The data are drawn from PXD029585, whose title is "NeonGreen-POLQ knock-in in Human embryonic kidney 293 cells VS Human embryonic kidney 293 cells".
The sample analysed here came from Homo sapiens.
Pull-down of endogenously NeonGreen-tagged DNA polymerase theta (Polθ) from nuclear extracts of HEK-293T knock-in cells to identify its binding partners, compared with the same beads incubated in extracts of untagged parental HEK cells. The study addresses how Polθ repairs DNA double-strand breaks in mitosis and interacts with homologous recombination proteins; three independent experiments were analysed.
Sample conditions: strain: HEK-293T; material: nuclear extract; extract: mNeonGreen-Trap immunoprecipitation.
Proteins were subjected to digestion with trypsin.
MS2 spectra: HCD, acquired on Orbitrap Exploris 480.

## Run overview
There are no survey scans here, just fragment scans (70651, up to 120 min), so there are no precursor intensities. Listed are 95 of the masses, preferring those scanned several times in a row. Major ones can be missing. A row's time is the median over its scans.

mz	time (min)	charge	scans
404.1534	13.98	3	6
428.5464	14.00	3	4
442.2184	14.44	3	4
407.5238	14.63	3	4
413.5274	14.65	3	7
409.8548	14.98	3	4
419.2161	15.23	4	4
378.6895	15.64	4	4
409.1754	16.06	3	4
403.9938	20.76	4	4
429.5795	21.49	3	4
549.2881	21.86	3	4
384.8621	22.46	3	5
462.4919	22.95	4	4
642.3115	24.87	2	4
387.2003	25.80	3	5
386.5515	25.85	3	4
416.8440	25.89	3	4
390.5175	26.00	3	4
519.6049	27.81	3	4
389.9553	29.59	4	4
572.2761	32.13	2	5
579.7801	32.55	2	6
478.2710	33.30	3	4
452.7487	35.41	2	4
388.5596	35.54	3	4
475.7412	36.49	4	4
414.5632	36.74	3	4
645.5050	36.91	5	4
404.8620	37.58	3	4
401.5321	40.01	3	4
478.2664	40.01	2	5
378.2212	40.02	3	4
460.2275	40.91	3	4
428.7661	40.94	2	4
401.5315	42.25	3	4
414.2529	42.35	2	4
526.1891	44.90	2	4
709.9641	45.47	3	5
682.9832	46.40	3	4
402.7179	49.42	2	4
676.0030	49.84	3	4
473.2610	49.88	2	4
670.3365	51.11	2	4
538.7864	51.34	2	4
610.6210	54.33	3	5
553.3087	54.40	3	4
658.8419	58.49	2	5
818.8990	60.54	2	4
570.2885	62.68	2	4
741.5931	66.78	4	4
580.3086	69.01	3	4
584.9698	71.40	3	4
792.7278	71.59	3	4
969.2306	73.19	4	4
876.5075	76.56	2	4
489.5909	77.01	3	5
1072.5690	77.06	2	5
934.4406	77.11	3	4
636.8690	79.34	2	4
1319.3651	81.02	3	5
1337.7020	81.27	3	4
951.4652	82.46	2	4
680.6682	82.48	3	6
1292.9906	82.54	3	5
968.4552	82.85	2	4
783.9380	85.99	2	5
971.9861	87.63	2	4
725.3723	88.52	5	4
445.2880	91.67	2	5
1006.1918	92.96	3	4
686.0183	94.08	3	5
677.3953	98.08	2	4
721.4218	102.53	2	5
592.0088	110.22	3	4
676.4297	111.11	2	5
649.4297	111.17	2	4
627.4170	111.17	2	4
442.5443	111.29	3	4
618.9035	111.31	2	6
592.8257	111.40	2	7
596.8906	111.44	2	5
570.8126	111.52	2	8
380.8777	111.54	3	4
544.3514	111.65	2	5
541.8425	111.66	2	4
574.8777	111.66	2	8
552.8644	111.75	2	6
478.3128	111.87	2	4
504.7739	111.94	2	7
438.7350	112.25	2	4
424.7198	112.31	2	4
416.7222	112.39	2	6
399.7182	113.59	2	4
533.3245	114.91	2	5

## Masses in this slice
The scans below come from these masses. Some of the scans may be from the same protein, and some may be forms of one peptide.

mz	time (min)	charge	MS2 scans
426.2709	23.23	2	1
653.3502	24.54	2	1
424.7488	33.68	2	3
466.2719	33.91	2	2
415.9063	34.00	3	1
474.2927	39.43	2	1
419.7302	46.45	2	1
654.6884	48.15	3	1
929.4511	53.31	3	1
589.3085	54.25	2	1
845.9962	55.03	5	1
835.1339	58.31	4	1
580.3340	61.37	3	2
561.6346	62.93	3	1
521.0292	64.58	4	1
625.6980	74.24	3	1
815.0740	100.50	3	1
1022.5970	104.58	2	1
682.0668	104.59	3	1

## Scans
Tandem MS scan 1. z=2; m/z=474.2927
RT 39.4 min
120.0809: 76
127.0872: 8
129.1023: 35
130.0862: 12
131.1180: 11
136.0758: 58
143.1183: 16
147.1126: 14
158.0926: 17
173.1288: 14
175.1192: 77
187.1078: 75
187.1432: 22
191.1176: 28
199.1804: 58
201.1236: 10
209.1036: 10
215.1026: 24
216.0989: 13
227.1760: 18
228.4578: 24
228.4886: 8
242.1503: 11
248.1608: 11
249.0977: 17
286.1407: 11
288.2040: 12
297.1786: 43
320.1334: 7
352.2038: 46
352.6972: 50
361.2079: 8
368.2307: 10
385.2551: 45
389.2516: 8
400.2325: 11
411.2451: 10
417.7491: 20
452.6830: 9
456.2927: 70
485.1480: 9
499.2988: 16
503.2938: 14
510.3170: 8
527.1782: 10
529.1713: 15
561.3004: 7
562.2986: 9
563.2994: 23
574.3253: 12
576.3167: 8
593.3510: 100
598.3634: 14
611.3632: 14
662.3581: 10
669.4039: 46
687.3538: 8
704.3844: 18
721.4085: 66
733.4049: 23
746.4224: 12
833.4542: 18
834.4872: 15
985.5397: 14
Putative peptide: LLQHAPLR (firm, 99%)
Peaks accounted for:
158.09: y1-NH3
175.12: y1
199.18: a2
209.10: internal-HA
227.18: b2
242.15: internal-LQ
288.20: y2
297.18: y5++
352.70: y6-NH3++
361.21: y6++
368.23: y3-NH3
385.26: y3
417.75: y7++
456.29: y4
593.35: y5
704.38: y6-NH3
721.41: y6
834.49: y7

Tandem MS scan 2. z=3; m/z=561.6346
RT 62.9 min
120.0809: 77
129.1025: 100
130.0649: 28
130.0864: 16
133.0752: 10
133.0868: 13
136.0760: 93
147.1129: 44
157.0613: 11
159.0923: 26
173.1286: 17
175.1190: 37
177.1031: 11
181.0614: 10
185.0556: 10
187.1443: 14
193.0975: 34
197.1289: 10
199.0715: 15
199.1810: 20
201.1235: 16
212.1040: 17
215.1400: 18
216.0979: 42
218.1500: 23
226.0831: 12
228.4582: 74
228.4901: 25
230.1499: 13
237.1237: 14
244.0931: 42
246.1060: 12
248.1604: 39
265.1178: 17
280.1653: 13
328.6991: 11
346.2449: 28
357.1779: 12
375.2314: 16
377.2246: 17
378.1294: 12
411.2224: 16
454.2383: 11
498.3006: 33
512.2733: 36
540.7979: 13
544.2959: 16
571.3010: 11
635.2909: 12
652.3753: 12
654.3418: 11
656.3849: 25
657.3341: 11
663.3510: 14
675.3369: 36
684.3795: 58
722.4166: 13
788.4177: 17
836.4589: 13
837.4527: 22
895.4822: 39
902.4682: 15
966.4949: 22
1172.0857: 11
Putative peptide: LIRDWPNIYTYTK (firm, 99%)
Peaks accounted for:
129.10: y1-H2O
130.09: y1-NH3
136.08: immonium Y
147.11: y1
159.09: immonium W
199.18: a2
230.15: y2-H2O
248.16: y2
411.22: y3
498.30: b4
512.27: y4
571.30: internal-IRDW
656.38: a5
657.33: y5-H2O
675.34: y5
684.38: b5
788.42: y6
895.48: b7
902.47: y7

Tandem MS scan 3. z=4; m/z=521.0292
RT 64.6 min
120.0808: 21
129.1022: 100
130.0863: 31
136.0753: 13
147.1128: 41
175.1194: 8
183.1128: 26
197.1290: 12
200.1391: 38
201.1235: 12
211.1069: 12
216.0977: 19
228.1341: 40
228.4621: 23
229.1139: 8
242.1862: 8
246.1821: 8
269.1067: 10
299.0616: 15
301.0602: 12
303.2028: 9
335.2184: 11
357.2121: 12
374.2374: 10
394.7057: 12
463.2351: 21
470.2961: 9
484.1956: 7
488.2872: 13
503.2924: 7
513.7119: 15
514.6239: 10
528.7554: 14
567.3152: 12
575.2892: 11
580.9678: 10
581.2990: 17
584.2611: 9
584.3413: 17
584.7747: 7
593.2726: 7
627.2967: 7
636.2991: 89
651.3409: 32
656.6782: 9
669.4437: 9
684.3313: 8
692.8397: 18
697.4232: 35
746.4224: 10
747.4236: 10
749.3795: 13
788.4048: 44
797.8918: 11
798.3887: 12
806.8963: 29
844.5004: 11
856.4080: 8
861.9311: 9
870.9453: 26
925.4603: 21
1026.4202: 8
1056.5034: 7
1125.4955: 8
Putative peptide: LNIKDLLSQMHHYNAGVK (firm, 99%)
Peaks accounted for:
129.10: y1-H2O
130.09: y1-NH3
136.08: immonium Y
147.11: y1
183.11: internal-LS-H2O
200.14: a2
201.12: internal-LS
211.11: b2-NH3
216.10: internal-SQ
228.13: b2
242.19: internal-IK
246.18: y2
269.11: internal-MH
303.20: y3
357.21: y4-NH3
374.24: y4
394.71: y7++
463.24: y8++
470.30: internal-IKDL
484.20: internal-SQMH
488.29: y5
528.76: y9++
567.32: b5-NH3
580.97: y15+++
581.30: y15+++ isotope
584.34: b5
627.30: y11-H2O++
636.30: y11++
651.34: y6
656.68: y17+++
684.33: y12-NH3++
692.84: y12++
697.42: b6
749.38: y13++
788.40: y7
797.89: y14-H2O++
798.39: y14-NH3++
806.90: y14++
861.93: y15-H2O++
870.95: y15++
925.46: y8
1056.50: y9

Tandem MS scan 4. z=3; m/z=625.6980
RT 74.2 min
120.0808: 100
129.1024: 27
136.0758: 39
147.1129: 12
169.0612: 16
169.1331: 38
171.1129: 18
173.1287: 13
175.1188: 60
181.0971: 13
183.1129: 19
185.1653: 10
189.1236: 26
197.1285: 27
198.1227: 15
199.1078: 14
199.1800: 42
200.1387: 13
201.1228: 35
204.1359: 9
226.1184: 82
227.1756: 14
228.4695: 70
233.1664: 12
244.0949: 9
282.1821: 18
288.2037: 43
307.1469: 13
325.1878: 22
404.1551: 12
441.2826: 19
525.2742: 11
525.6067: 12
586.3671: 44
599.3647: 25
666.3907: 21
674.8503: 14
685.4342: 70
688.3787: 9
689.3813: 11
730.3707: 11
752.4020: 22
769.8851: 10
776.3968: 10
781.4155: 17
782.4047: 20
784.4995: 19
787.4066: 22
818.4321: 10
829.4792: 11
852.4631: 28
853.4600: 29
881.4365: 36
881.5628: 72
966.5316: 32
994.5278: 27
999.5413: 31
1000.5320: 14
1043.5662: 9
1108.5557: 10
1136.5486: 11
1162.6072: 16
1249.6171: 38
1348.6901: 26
Putative peptide: VNRVGPEELPVVGQLLR (firm, 99%)
Peaks accounted for:
175.12: y1
288.20: y2
441.28: y8++
586.37: y5
666.39: y12-H2O++
685.43: y6
752.40: b7
784.50: y7
881.44: b8
881.56: y8
966.53: a9
994.53: b9

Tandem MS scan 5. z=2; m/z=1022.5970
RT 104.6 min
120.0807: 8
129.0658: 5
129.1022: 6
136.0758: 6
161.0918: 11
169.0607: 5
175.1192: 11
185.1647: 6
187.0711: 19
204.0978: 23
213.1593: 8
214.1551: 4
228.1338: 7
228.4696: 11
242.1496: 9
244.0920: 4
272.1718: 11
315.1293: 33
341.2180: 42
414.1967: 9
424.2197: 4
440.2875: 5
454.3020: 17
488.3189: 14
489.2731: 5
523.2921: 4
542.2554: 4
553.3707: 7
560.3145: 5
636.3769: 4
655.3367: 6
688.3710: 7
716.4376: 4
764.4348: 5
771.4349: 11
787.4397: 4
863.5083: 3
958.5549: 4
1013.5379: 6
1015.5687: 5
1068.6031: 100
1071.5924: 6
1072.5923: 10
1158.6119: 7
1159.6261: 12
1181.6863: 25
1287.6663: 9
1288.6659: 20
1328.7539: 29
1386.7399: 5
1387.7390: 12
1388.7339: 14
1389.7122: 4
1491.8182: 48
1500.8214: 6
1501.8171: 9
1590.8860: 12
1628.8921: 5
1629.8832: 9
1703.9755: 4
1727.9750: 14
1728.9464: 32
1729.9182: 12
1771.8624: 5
Putative peptide: LVQLVYFLPSLPADLLSR (firm, 99%)
Peaks accounted for:
120.08: immonium F
136.08: immonium Y
175.12: y1
185.16: a2
187.07: internal-AD
213.16: b2
214.16: internal-QL-CO
228.13: internal-VQ
242.15: internal-QL
341.22: b3
424.22: internal-YFL
440.29: internal-VQLV
454.30: b4
488.32: y4
523.29: internal-LVYF
553.37: b5
716.44: b6
771.43: y7
787.44: y14-NH3++
863.51: b7
1068.60: y10
1181.69: y11
1328.75: y12
1491.82: y13
1590.89: y14
1703.98: y15

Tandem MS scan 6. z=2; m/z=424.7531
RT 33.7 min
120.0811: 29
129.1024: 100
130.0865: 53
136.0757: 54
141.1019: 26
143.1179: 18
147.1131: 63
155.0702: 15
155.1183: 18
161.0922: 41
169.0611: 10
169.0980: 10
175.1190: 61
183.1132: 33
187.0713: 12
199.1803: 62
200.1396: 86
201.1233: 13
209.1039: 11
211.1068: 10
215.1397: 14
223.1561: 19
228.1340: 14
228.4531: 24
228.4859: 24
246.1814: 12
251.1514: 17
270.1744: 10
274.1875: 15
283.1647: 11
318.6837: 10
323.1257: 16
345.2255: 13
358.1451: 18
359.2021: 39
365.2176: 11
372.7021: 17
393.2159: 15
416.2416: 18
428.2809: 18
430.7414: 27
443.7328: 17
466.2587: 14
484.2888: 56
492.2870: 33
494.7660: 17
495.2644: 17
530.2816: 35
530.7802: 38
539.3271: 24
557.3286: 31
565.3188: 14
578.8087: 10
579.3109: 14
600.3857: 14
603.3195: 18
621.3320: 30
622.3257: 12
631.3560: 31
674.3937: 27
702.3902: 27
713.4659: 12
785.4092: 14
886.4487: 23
Putative peptide: no confident match

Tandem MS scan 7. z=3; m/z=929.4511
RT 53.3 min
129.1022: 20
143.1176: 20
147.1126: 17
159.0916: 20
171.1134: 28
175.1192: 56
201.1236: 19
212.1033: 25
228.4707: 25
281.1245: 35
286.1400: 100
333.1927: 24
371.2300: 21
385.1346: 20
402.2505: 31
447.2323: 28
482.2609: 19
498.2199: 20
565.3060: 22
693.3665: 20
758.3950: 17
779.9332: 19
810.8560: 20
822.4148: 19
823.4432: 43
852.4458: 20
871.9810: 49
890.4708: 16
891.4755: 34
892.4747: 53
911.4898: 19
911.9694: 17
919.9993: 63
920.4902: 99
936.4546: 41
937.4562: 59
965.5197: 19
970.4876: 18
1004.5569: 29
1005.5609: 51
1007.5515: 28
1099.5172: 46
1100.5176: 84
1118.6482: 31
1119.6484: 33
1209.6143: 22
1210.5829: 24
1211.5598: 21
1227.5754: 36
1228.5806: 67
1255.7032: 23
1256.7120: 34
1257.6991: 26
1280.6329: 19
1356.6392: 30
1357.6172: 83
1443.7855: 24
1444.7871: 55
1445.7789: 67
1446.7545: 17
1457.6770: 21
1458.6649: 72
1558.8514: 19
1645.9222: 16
Putative peptide: ESEGLQEQKENPHATSNSIFINWK (tentative, 60%)
Peaks accounted for:
129.10: y1-H2O
147.11: y1
159.09: immonium W
333.19: y2
385.13: b4-H2O
447.23: y3
498.22: b5-H2O
890.47: y7-NH3
1209.61: y10
1227.58: b22++
Looks chimeric with: VADLTEQYNEQYGAVR, 2+, precursor 928.45. Ions: b2 171.11, y1 175.12, b3 286.14, y5 565.31, y6 693.37, y8 936.45, y9 1099.52

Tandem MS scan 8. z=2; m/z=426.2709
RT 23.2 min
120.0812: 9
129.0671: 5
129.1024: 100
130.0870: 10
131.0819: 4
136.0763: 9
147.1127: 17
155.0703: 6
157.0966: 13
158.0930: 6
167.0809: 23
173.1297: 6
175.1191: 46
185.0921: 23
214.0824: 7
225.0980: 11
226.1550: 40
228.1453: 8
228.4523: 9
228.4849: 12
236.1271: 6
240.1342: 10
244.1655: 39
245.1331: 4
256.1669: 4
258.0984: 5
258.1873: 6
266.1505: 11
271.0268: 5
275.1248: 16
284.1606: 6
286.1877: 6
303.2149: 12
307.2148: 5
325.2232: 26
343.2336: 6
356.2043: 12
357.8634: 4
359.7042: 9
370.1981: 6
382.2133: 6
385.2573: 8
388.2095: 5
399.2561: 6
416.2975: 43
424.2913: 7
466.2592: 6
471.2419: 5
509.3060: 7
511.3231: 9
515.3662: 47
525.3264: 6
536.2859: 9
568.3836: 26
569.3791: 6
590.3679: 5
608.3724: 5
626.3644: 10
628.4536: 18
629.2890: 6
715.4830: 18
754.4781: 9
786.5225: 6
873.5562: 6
Putative peptide: PSVPKVPK (firm, 99%)
Peaks accounted for:
129.10: y1-H2O
130.09: y1-NH3
147.11: y1
157.10: a2
167.08: b2-H2O
185.09: b2
226.16: y2-H2O
244.17: y2
256.17: a3
266.15: b3-H2O
284.16: b3
325.22: y3-H2O
343.23: y3
424.29: internal-VPKV
509.31: b5
568.38: y5
590.37: b6-H2O
608.37: b6
754.48: y7

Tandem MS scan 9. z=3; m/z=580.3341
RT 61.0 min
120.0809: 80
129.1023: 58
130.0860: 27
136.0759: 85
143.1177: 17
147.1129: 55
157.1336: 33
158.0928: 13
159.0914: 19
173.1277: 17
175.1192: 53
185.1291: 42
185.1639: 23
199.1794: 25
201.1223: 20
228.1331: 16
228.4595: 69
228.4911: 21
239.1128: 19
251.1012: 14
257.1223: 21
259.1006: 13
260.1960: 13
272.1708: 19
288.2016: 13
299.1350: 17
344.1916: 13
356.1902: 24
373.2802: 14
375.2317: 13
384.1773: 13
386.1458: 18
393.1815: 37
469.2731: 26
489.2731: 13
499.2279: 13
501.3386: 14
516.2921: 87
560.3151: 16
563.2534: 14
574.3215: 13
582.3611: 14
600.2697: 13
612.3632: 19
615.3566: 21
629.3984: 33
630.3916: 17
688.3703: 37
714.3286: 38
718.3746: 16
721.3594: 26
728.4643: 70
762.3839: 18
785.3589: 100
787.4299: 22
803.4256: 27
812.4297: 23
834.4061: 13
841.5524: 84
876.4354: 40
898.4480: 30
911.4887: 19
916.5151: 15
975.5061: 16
Putative peptide: THM[Oxidation]LTNAILVQQIIK (firm, 99%)
Peaks accounted for:
129.10: y1-H2O
130.09: y1-NH3
147.11: y1
239.11: b2
260.20: y2
356.19: internal-VQQ
373.28: y3
384.18: b7-H2O++
386.15: b3
393.18: b7++
469.27: internal-LVQQ
499.23: b4
501.34: y4
574.32: prec-H2O+++
600.27: b5
612.36: y5-NH3
629.40: y5
714.33: b6
721.36: b7-CH4SO
728.46: y6
785.36: b7
841.55: y7
898.45: b8

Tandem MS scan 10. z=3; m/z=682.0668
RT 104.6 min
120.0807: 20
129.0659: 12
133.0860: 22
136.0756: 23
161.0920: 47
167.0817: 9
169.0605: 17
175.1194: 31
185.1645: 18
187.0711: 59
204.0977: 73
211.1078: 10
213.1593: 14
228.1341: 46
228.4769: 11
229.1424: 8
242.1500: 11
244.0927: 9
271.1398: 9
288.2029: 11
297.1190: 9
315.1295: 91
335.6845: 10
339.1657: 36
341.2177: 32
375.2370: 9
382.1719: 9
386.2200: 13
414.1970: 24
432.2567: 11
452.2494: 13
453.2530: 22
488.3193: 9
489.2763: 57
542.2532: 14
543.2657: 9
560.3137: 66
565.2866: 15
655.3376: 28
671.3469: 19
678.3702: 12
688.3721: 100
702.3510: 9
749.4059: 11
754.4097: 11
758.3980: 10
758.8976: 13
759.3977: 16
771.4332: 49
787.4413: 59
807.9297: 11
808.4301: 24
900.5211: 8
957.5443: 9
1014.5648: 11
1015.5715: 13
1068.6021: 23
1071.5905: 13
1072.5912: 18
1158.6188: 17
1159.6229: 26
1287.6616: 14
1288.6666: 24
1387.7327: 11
Same neutral mass as scan 5, at another charge and at about the same time. The peaks in common include that scan's b2, b3, y1, y4, y7 and y10.
Putative peptide: LVQLVYFLPSLPADLLSR (good, 90%)
Peaks accounted for:
120.08: immonium F
136.08: immonium Y
175.12: y1
185.16: a2
213.16: b2
341.22: b3
375.24: y3
386.22: y7++
488.32: y4
754.41: y7-NH3
771.43: y7
787.44: y14-NH3++
957.54: y17-NH3++
1068.60: y10

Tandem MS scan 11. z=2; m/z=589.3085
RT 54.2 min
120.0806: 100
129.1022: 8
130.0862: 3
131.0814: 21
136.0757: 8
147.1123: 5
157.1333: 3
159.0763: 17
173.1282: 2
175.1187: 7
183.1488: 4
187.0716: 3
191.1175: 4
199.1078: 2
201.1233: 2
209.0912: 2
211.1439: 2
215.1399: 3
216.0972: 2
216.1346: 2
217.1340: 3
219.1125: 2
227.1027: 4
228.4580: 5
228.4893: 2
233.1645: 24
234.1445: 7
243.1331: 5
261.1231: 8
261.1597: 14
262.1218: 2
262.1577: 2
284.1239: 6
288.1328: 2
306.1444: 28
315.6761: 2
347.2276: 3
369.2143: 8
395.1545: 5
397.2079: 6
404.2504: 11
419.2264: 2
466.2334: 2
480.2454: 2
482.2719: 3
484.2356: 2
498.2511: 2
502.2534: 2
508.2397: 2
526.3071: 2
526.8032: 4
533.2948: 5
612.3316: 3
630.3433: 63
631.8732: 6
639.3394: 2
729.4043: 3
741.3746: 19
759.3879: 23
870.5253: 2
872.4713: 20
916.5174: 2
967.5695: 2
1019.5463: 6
Putative peptide: SAFLEPEGLSK (firm, 99%)
Peaks accounted for:
120.08: immonium F
129.10: y1-H2O
130.09: y1-NH3
131.08: a2
147.11: y1
159.08: b2
173.13: internal-LS-CO
187.07: internal-EG
191.12: internal-AF-CO
199.11: internal-EP-CO
201.12: internal-LS
209.09: internal-EP-H2O
215.14: internal-LE-CO
216.13: y2-H2O
219.11: internal-AF
227.10: internal-EP
233.16: internal-FL-CO
234.14: y2
243.13: internal-LE
261.16: internal-FL
284.12: internal-PEG
288.13: b3-H2O
306.14: b3
315.68: y6++
347.23: y3
397.21: internal-PEGL
404.25: y4
419.23: b4
533.29: y5
612.33: y6-H2O
630.34: y6
741.37: y7-H2O
759.39: y7
872.47: y8
1019.55: y9

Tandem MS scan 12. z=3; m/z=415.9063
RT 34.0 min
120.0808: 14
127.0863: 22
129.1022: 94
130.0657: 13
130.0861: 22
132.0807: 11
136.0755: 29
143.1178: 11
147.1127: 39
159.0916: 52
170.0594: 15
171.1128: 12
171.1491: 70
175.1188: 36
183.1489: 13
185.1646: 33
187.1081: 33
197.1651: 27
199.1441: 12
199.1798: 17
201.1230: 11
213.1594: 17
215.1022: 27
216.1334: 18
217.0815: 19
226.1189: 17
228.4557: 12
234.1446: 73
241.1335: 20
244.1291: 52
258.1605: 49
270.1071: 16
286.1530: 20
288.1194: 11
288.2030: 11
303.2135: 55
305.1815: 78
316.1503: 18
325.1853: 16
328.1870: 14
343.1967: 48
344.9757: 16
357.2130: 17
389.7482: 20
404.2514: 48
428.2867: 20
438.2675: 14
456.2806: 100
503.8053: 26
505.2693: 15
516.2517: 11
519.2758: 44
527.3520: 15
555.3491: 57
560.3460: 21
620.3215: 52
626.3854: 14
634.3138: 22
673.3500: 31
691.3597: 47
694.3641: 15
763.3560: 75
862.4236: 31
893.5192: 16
Putative peptide: KDVLVATDVASK (firm, 99%)
Peaks accounted for:
129.10: y1-H2O
130.09: y1-NH3
143.12: internal-VA-CO
147.11: y1
171.11: internal-VA
185.16: internal-VL-CO
187.11: internal-DV-CO
213.16: internal-VL
215.10: internal-DV
216.13: a2
217.08: internal-TD
226.12: b2-H2O
234.14: y2
244.13: b2
270.11: internal-ATD-H2O
288.12: internal-ATD
305.18: y3
316.15: internal-TDV
325.19: b3-H2O
328.19: internal-DVL
343.20: b3
404.25: y4
428.29: a4
438.27: b4-H2O
456.28: b4
519.28: y5
527.35: a5
555.35: b5
620.32: y6
626.39: b6
673.35: y7-H2O
691.36: y7
Looks chimeric with: VVWVEESDKR, 3+, precursor 416.22. Ions: y1 175.12, b2 199.14, y2 303.21, y4 505.27, y5 634.31, y6 763.36, y7 862.42

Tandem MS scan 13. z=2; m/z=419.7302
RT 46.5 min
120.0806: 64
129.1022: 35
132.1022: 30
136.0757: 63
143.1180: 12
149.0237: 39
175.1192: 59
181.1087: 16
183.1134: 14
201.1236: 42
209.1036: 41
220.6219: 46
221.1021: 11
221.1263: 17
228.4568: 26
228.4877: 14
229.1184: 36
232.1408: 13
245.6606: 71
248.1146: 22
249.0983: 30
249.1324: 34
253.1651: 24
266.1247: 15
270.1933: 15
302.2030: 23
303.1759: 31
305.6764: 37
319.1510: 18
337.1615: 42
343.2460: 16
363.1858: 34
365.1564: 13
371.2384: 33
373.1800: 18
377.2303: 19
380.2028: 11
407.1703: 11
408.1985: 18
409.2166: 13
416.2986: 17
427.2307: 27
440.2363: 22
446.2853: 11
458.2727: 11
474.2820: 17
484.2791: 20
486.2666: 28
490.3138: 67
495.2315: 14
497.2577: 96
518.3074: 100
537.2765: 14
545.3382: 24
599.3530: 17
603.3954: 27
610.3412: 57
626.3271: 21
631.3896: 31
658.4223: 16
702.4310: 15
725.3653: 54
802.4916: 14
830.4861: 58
Putative peptide: LDLGHAGR (firm, 99%)
Peaks accounted for:
175.12: y1
201.12: a2
220.62: y4++
221.13: y4++ isotope
229.12: b2
232.14: y2
249.13: y5++
266.12: internal-GHA
303.18: y3
305.68: y6++
363.19: y7++
440.24: y4
497.26: y5
610.34: y6
725.37: y7

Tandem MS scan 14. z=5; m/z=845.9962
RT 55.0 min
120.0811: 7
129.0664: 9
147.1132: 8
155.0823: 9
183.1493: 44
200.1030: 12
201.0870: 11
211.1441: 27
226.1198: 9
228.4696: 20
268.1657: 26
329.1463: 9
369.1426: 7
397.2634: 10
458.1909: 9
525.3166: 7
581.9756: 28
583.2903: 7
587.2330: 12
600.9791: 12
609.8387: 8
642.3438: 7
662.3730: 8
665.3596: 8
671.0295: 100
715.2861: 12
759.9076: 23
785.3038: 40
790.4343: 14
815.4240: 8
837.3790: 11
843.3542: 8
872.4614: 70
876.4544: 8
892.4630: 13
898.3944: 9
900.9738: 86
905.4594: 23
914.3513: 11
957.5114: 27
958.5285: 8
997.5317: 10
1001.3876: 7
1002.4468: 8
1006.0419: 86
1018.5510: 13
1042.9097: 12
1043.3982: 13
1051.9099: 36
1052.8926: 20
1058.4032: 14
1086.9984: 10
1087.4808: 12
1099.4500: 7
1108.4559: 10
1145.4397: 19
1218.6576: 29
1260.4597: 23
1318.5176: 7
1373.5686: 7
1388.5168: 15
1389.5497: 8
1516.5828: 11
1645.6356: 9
Putative peptide: GAAEEEQQDSGSEPRGDEDDIPLGPQSNVSLLDQHQHLK (firm, 99%)
Peaks accounted for:
129.07: b2
147.11: y1
155.08: internal-GP
183.15: internal-IP-CO
200.10: b3
201.09: internal-AE
211.14: internal-IP
226.12: internal-PQ
268.17: internal-PLG
329.15: b4
397.26: y3
458.19: b5
525.32: y4
581.98: y15+++
587.23: b6
600.98: y16+++
609.84: y10++
662.37: y5
671.03: y18+++
715.29: b7
759.91: y13++
790.43: y6
815.42: y14-NH3++
843.35: b8
872.46: y15++
892.46: y16-NH3++
900.97: y16++
905.46: y7
957.51: y17++
997.53: y18-NH3++
1006.04: y18++
1018.55: y8
1042.91: b20-H2O++
1043.40: b20-NH3++
1051.91: b20++
1099.45: b21-H2O++
1108.46: b21++
1218.66: y10
1318.52: b13

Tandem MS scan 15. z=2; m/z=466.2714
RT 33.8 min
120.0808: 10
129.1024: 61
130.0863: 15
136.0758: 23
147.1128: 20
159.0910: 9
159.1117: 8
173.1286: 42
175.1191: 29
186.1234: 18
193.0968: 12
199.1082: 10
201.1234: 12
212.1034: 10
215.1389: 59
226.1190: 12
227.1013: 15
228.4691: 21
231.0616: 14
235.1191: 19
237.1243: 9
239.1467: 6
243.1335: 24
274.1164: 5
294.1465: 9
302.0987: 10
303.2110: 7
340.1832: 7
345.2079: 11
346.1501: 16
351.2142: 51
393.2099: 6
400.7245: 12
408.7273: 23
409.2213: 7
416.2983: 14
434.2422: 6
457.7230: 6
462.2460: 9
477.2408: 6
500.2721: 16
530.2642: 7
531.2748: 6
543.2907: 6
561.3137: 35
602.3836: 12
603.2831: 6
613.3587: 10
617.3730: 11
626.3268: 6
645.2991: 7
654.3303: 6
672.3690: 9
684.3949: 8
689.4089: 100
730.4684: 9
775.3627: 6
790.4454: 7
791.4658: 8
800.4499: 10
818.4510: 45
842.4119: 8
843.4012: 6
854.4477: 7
Putative peptide: LESWLRK (firm, 99%)
Peaks accounted for:
129.10: y1-H2O
130.09: y1-NH3
147.11: y1
159.09: immonium W
215.14: a2
243.13: b2
303.21: y2
345.21: y5++
400.72: y6-H2O++
416.30: y3
689.41: y5
818.45: y6

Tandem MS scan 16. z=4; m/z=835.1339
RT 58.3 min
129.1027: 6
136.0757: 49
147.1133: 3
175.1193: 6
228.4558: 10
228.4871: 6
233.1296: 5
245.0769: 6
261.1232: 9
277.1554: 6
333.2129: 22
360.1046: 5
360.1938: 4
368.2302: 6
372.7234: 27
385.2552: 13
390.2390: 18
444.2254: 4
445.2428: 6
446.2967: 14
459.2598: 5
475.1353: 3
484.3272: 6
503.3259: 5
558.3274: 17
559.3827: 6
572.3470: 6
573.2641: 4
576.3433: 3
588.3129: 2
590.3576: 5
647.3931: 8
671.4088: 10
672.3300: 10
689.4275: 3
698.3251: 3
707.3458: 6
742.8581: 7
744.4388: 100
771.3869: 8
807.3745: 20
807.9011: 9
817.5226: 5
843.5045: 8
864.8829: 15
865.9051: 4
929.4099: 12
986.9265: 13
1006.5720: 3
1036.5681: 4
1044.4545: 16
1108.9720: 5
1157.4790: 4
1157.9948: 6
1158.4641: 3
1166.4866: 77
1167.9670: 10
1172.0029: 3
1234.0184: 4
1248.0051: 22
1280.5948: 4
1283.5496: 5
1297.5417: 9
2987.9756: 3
Putative peptide: ARTDEVPAGGSRSEAEDEDDEDYVPYVPLR (firm, 99%)
Peaks accounted for:
136.08: immonium Y
175.12: y1
233.13: internal-PY-CO
245.08: internal-DE
261.12: internal-PY
360.10: internal-DED
360.19: internal-YVP
368.23: y3-NH3
372.72: y6++
385.26: y3
444.23: b4
459.26: internal-VPYV
484.33: y4
573.26: b5
647.39: y5
672.33: b6
698.33: b14-H2O++
707.35: b14++
742.86: b15++
744.44: y6
807.37: b16++
843.50: y7
864.88: b17++
929.41: b18++
986.93: b19++
1006.57: y8
1044.45: b20++
1108.97: b21++
1157.48: b22-H2O++
1166.49: b22++
1248.01: b23++
1297.54: b24++

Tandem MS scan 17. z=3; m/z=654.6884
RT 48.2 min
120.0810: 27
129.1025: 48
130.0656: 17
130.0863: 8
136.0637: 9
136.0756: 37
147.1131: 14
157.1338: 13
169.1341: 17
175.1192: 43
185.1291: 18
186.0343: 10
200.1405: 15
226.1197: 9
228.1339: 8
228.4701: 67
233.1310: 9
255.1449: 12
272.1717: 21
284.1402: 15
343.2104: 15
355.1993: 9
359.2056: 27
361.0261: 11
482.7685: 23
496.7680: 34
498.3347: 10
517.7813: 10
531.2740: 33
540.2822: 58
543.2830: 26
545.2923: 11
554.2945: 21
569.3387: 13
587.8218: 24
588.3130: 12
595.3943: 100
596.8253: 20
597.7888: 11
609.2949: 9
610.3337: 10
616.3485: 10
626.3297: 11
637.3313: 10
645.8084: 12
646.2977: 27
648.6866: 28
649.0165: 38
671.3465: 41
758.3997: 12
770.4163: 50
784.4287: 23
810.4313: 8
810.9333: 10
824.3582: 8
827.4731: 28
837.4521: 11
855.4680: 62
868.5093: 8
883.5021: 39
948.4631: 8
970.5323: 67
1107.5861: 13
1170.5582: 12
Putative peptide: DRLALSQAHSLVQAEAPR (firm, 99%)
Peaks accounted for:
157.13: internal-LA-CO
175.12: y1
185.13: internal-LA
200.14: internal-VQ-CO
228.13: internal-VQ
255.14: y2-NH3
272.17: y2
343.21: y3
496.77: b9++
531.27: b10-H2O++
540.28: b10++
543.28: y5
545.29: y10-H2O++
554.29: y10++
569.34: b5
587.82: b11-H2O++
588.31: b11-NH3++
596.83: b11++
616.35: y17+++
648.69: prec-H2O+++
649.02: prec-NH3+++
671.35: y6
770.42: y7
784.43: b7
810.43: b15++
810.93: b15++ isotope
827.47: a8
837.45: b8-H2O
855.47: b8
883.50: y8
970.53: y9
1107.59: y10

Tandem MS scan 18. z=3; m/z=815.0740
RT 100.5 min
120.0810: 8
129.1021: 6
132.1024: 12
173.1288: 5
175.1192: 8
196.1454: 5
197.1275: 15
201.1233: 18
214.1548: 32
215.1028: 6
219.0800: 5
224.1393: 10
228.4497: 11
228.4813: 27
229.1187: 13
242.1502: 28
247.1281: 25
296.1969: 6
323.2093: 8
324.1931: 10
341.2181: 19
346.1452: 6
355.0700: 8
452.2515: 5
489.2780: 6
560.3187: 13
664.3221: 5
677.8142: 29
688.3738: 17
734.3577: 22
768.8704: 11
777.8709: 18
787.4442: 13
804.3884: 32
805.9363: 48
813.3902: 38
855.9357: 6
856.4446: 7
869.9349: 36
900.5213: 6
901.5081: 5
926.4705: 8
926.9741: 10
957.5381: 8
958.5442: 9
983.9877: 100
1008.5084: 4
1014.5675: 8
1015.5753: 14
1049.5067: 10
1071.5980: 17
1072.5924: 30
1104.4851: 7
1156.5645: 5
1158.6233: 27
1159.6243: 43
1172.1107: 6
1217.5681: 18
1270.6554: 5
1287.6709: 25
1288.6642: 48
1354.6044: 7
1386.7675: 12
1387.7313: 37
Putative peptide: SSREEEVASELHLSALLDMVDI (firm, 99%)
Peaks accounted for:
132.10: y1
229.12: y2-H2O
247.13: y2
346.15: internal-DMV
677.81: b12++
734.36: b13++
768.87: b14-H2O++
777.87: b14++
804.39: b15-H2O++
813.39: b15++
869.93: b16++
926.47: b17++
926.97: b17++ isotope
983.99: b18++
1049.51: b19++
1104.49: b10
1156.56: b21++
1217.57: b11
1354.60: b12

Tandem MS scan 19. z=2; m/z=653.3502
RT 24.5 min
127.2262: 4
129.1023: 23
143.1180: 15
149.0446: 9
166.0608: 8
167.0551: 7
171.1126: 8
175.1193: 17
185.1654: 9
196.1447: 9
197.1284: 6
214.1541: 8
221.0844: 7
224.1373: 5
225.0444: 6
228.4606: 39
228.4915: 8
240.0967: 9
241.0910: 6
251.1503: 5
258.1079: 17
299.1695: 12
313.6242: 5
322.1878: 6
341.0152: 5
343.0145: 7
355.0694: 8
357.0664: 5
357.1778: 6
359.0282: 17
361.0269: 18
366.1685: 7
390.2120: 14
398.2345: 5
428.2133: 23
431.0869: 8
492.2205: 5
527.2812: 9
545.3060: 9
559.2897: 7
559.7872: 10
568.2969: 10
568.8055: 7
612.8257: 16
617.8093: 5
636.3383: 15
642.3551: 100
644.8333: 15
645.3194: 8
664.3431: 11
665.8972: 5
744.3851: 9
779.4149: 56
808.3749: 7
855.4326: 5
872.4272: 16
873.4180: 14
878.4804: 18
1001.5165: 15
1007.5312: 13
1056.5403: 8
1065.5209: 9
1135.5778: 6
Putative peptide: AVQEVHPSPVSR (firm, 99%)
Peaks accounted for:
143.12: a2
171.11: b2
175.12: y1
197.13: internal-PV
240.10: internal-QE-H2O
258.11: internal-QE
299.17: b3
357.18: internal-VQE
390.21: y7++
428.21: b4
527.28: b5
545.31: y5
559.29: y10-H2O++
559.79: y10-NH3++
568.30: y10++
642.36: y6
644.83: prec-NH3++
664.34: b6
779.41: y7
878.48: y8
1007.53: y9
1135.58: y10

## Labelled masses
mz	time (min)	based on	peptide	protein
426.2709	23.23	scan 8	PSVPKVPK	H1-10
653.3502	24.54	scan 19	AVQEVHPSPVSR	KLF12
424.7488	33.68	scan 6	not assigned	-
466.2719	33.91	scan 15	LESWLRK	TEX10 (or a close relative)
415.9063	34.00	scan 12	KDVLVATDVASK	DDX41
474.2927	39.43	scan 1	LLQHAPLR	TEX10
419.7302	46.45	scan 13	LDLGHAGR	MCM3AP
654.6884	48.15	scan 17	DRLALSQAHSLVQAEAPR	TIMM29
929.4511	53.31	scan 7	ESEGLQEQKENPHATSNSIFINWK (uncertain)	TEX10, if the peptide is right
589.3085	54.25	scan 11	SAFLEPEGLSK	MCM3AP
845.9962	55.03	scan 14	GAAEEEQQDSGSEPRGDEDDIPLGPQSNVSLLDQHQHLK	DDX41
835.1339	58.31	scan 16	ARTDEVPAGGSRSEAEDEDDEDYVPYVPLR	DDX41
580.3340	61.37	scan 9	THM[Oxidation]LTNAILVQQIIK	TEX10
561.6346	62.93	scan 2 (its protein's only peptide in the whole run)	LIRDWPNIYTYTK	FAR2 (rests on one peptide)
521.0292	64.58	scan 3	LNIKDLLSQMHHYNAGVK	TEX10
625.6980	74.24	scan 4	VNRVGPEELPVVGQLLR	TEX10
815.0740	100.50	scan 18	SSREEEVASELHLSALLDMVDI	MCM3AP
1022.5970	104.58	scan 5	LVQLVYFLPSLPADLLSR	TEX10
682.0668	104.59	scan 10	LVQLVYFLPSLPADLLSR	TEX10

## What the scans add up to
- Scans 1, 3, 4, 5, 9, 10 and 15: 6 peptides of Testis-expressed protein 10 (TEX10, Q9NXF1). These scans cover residues 57-74, 379-385, 618-635, 849-865 and 867-889 of its 929 residues. 1 of the peptides could also come from a close relative. Scan 7 may belong here too.
- Scans 11, 13 and 18: 3 peptides of Germinal-center associated nuclear protein (MCM3AP, O60318). These scans cover residues 937-947, 1297-1304 and 1959-1980 of its 1980 residues.
- Scans 12, 14 and 16: 3 peptides of Probable ATP-dependent RNA helicase DDX41 (DDX41, Q9UJV9). These scans cover residues 11-40, 57-95 and 483-494 of its 622 residues.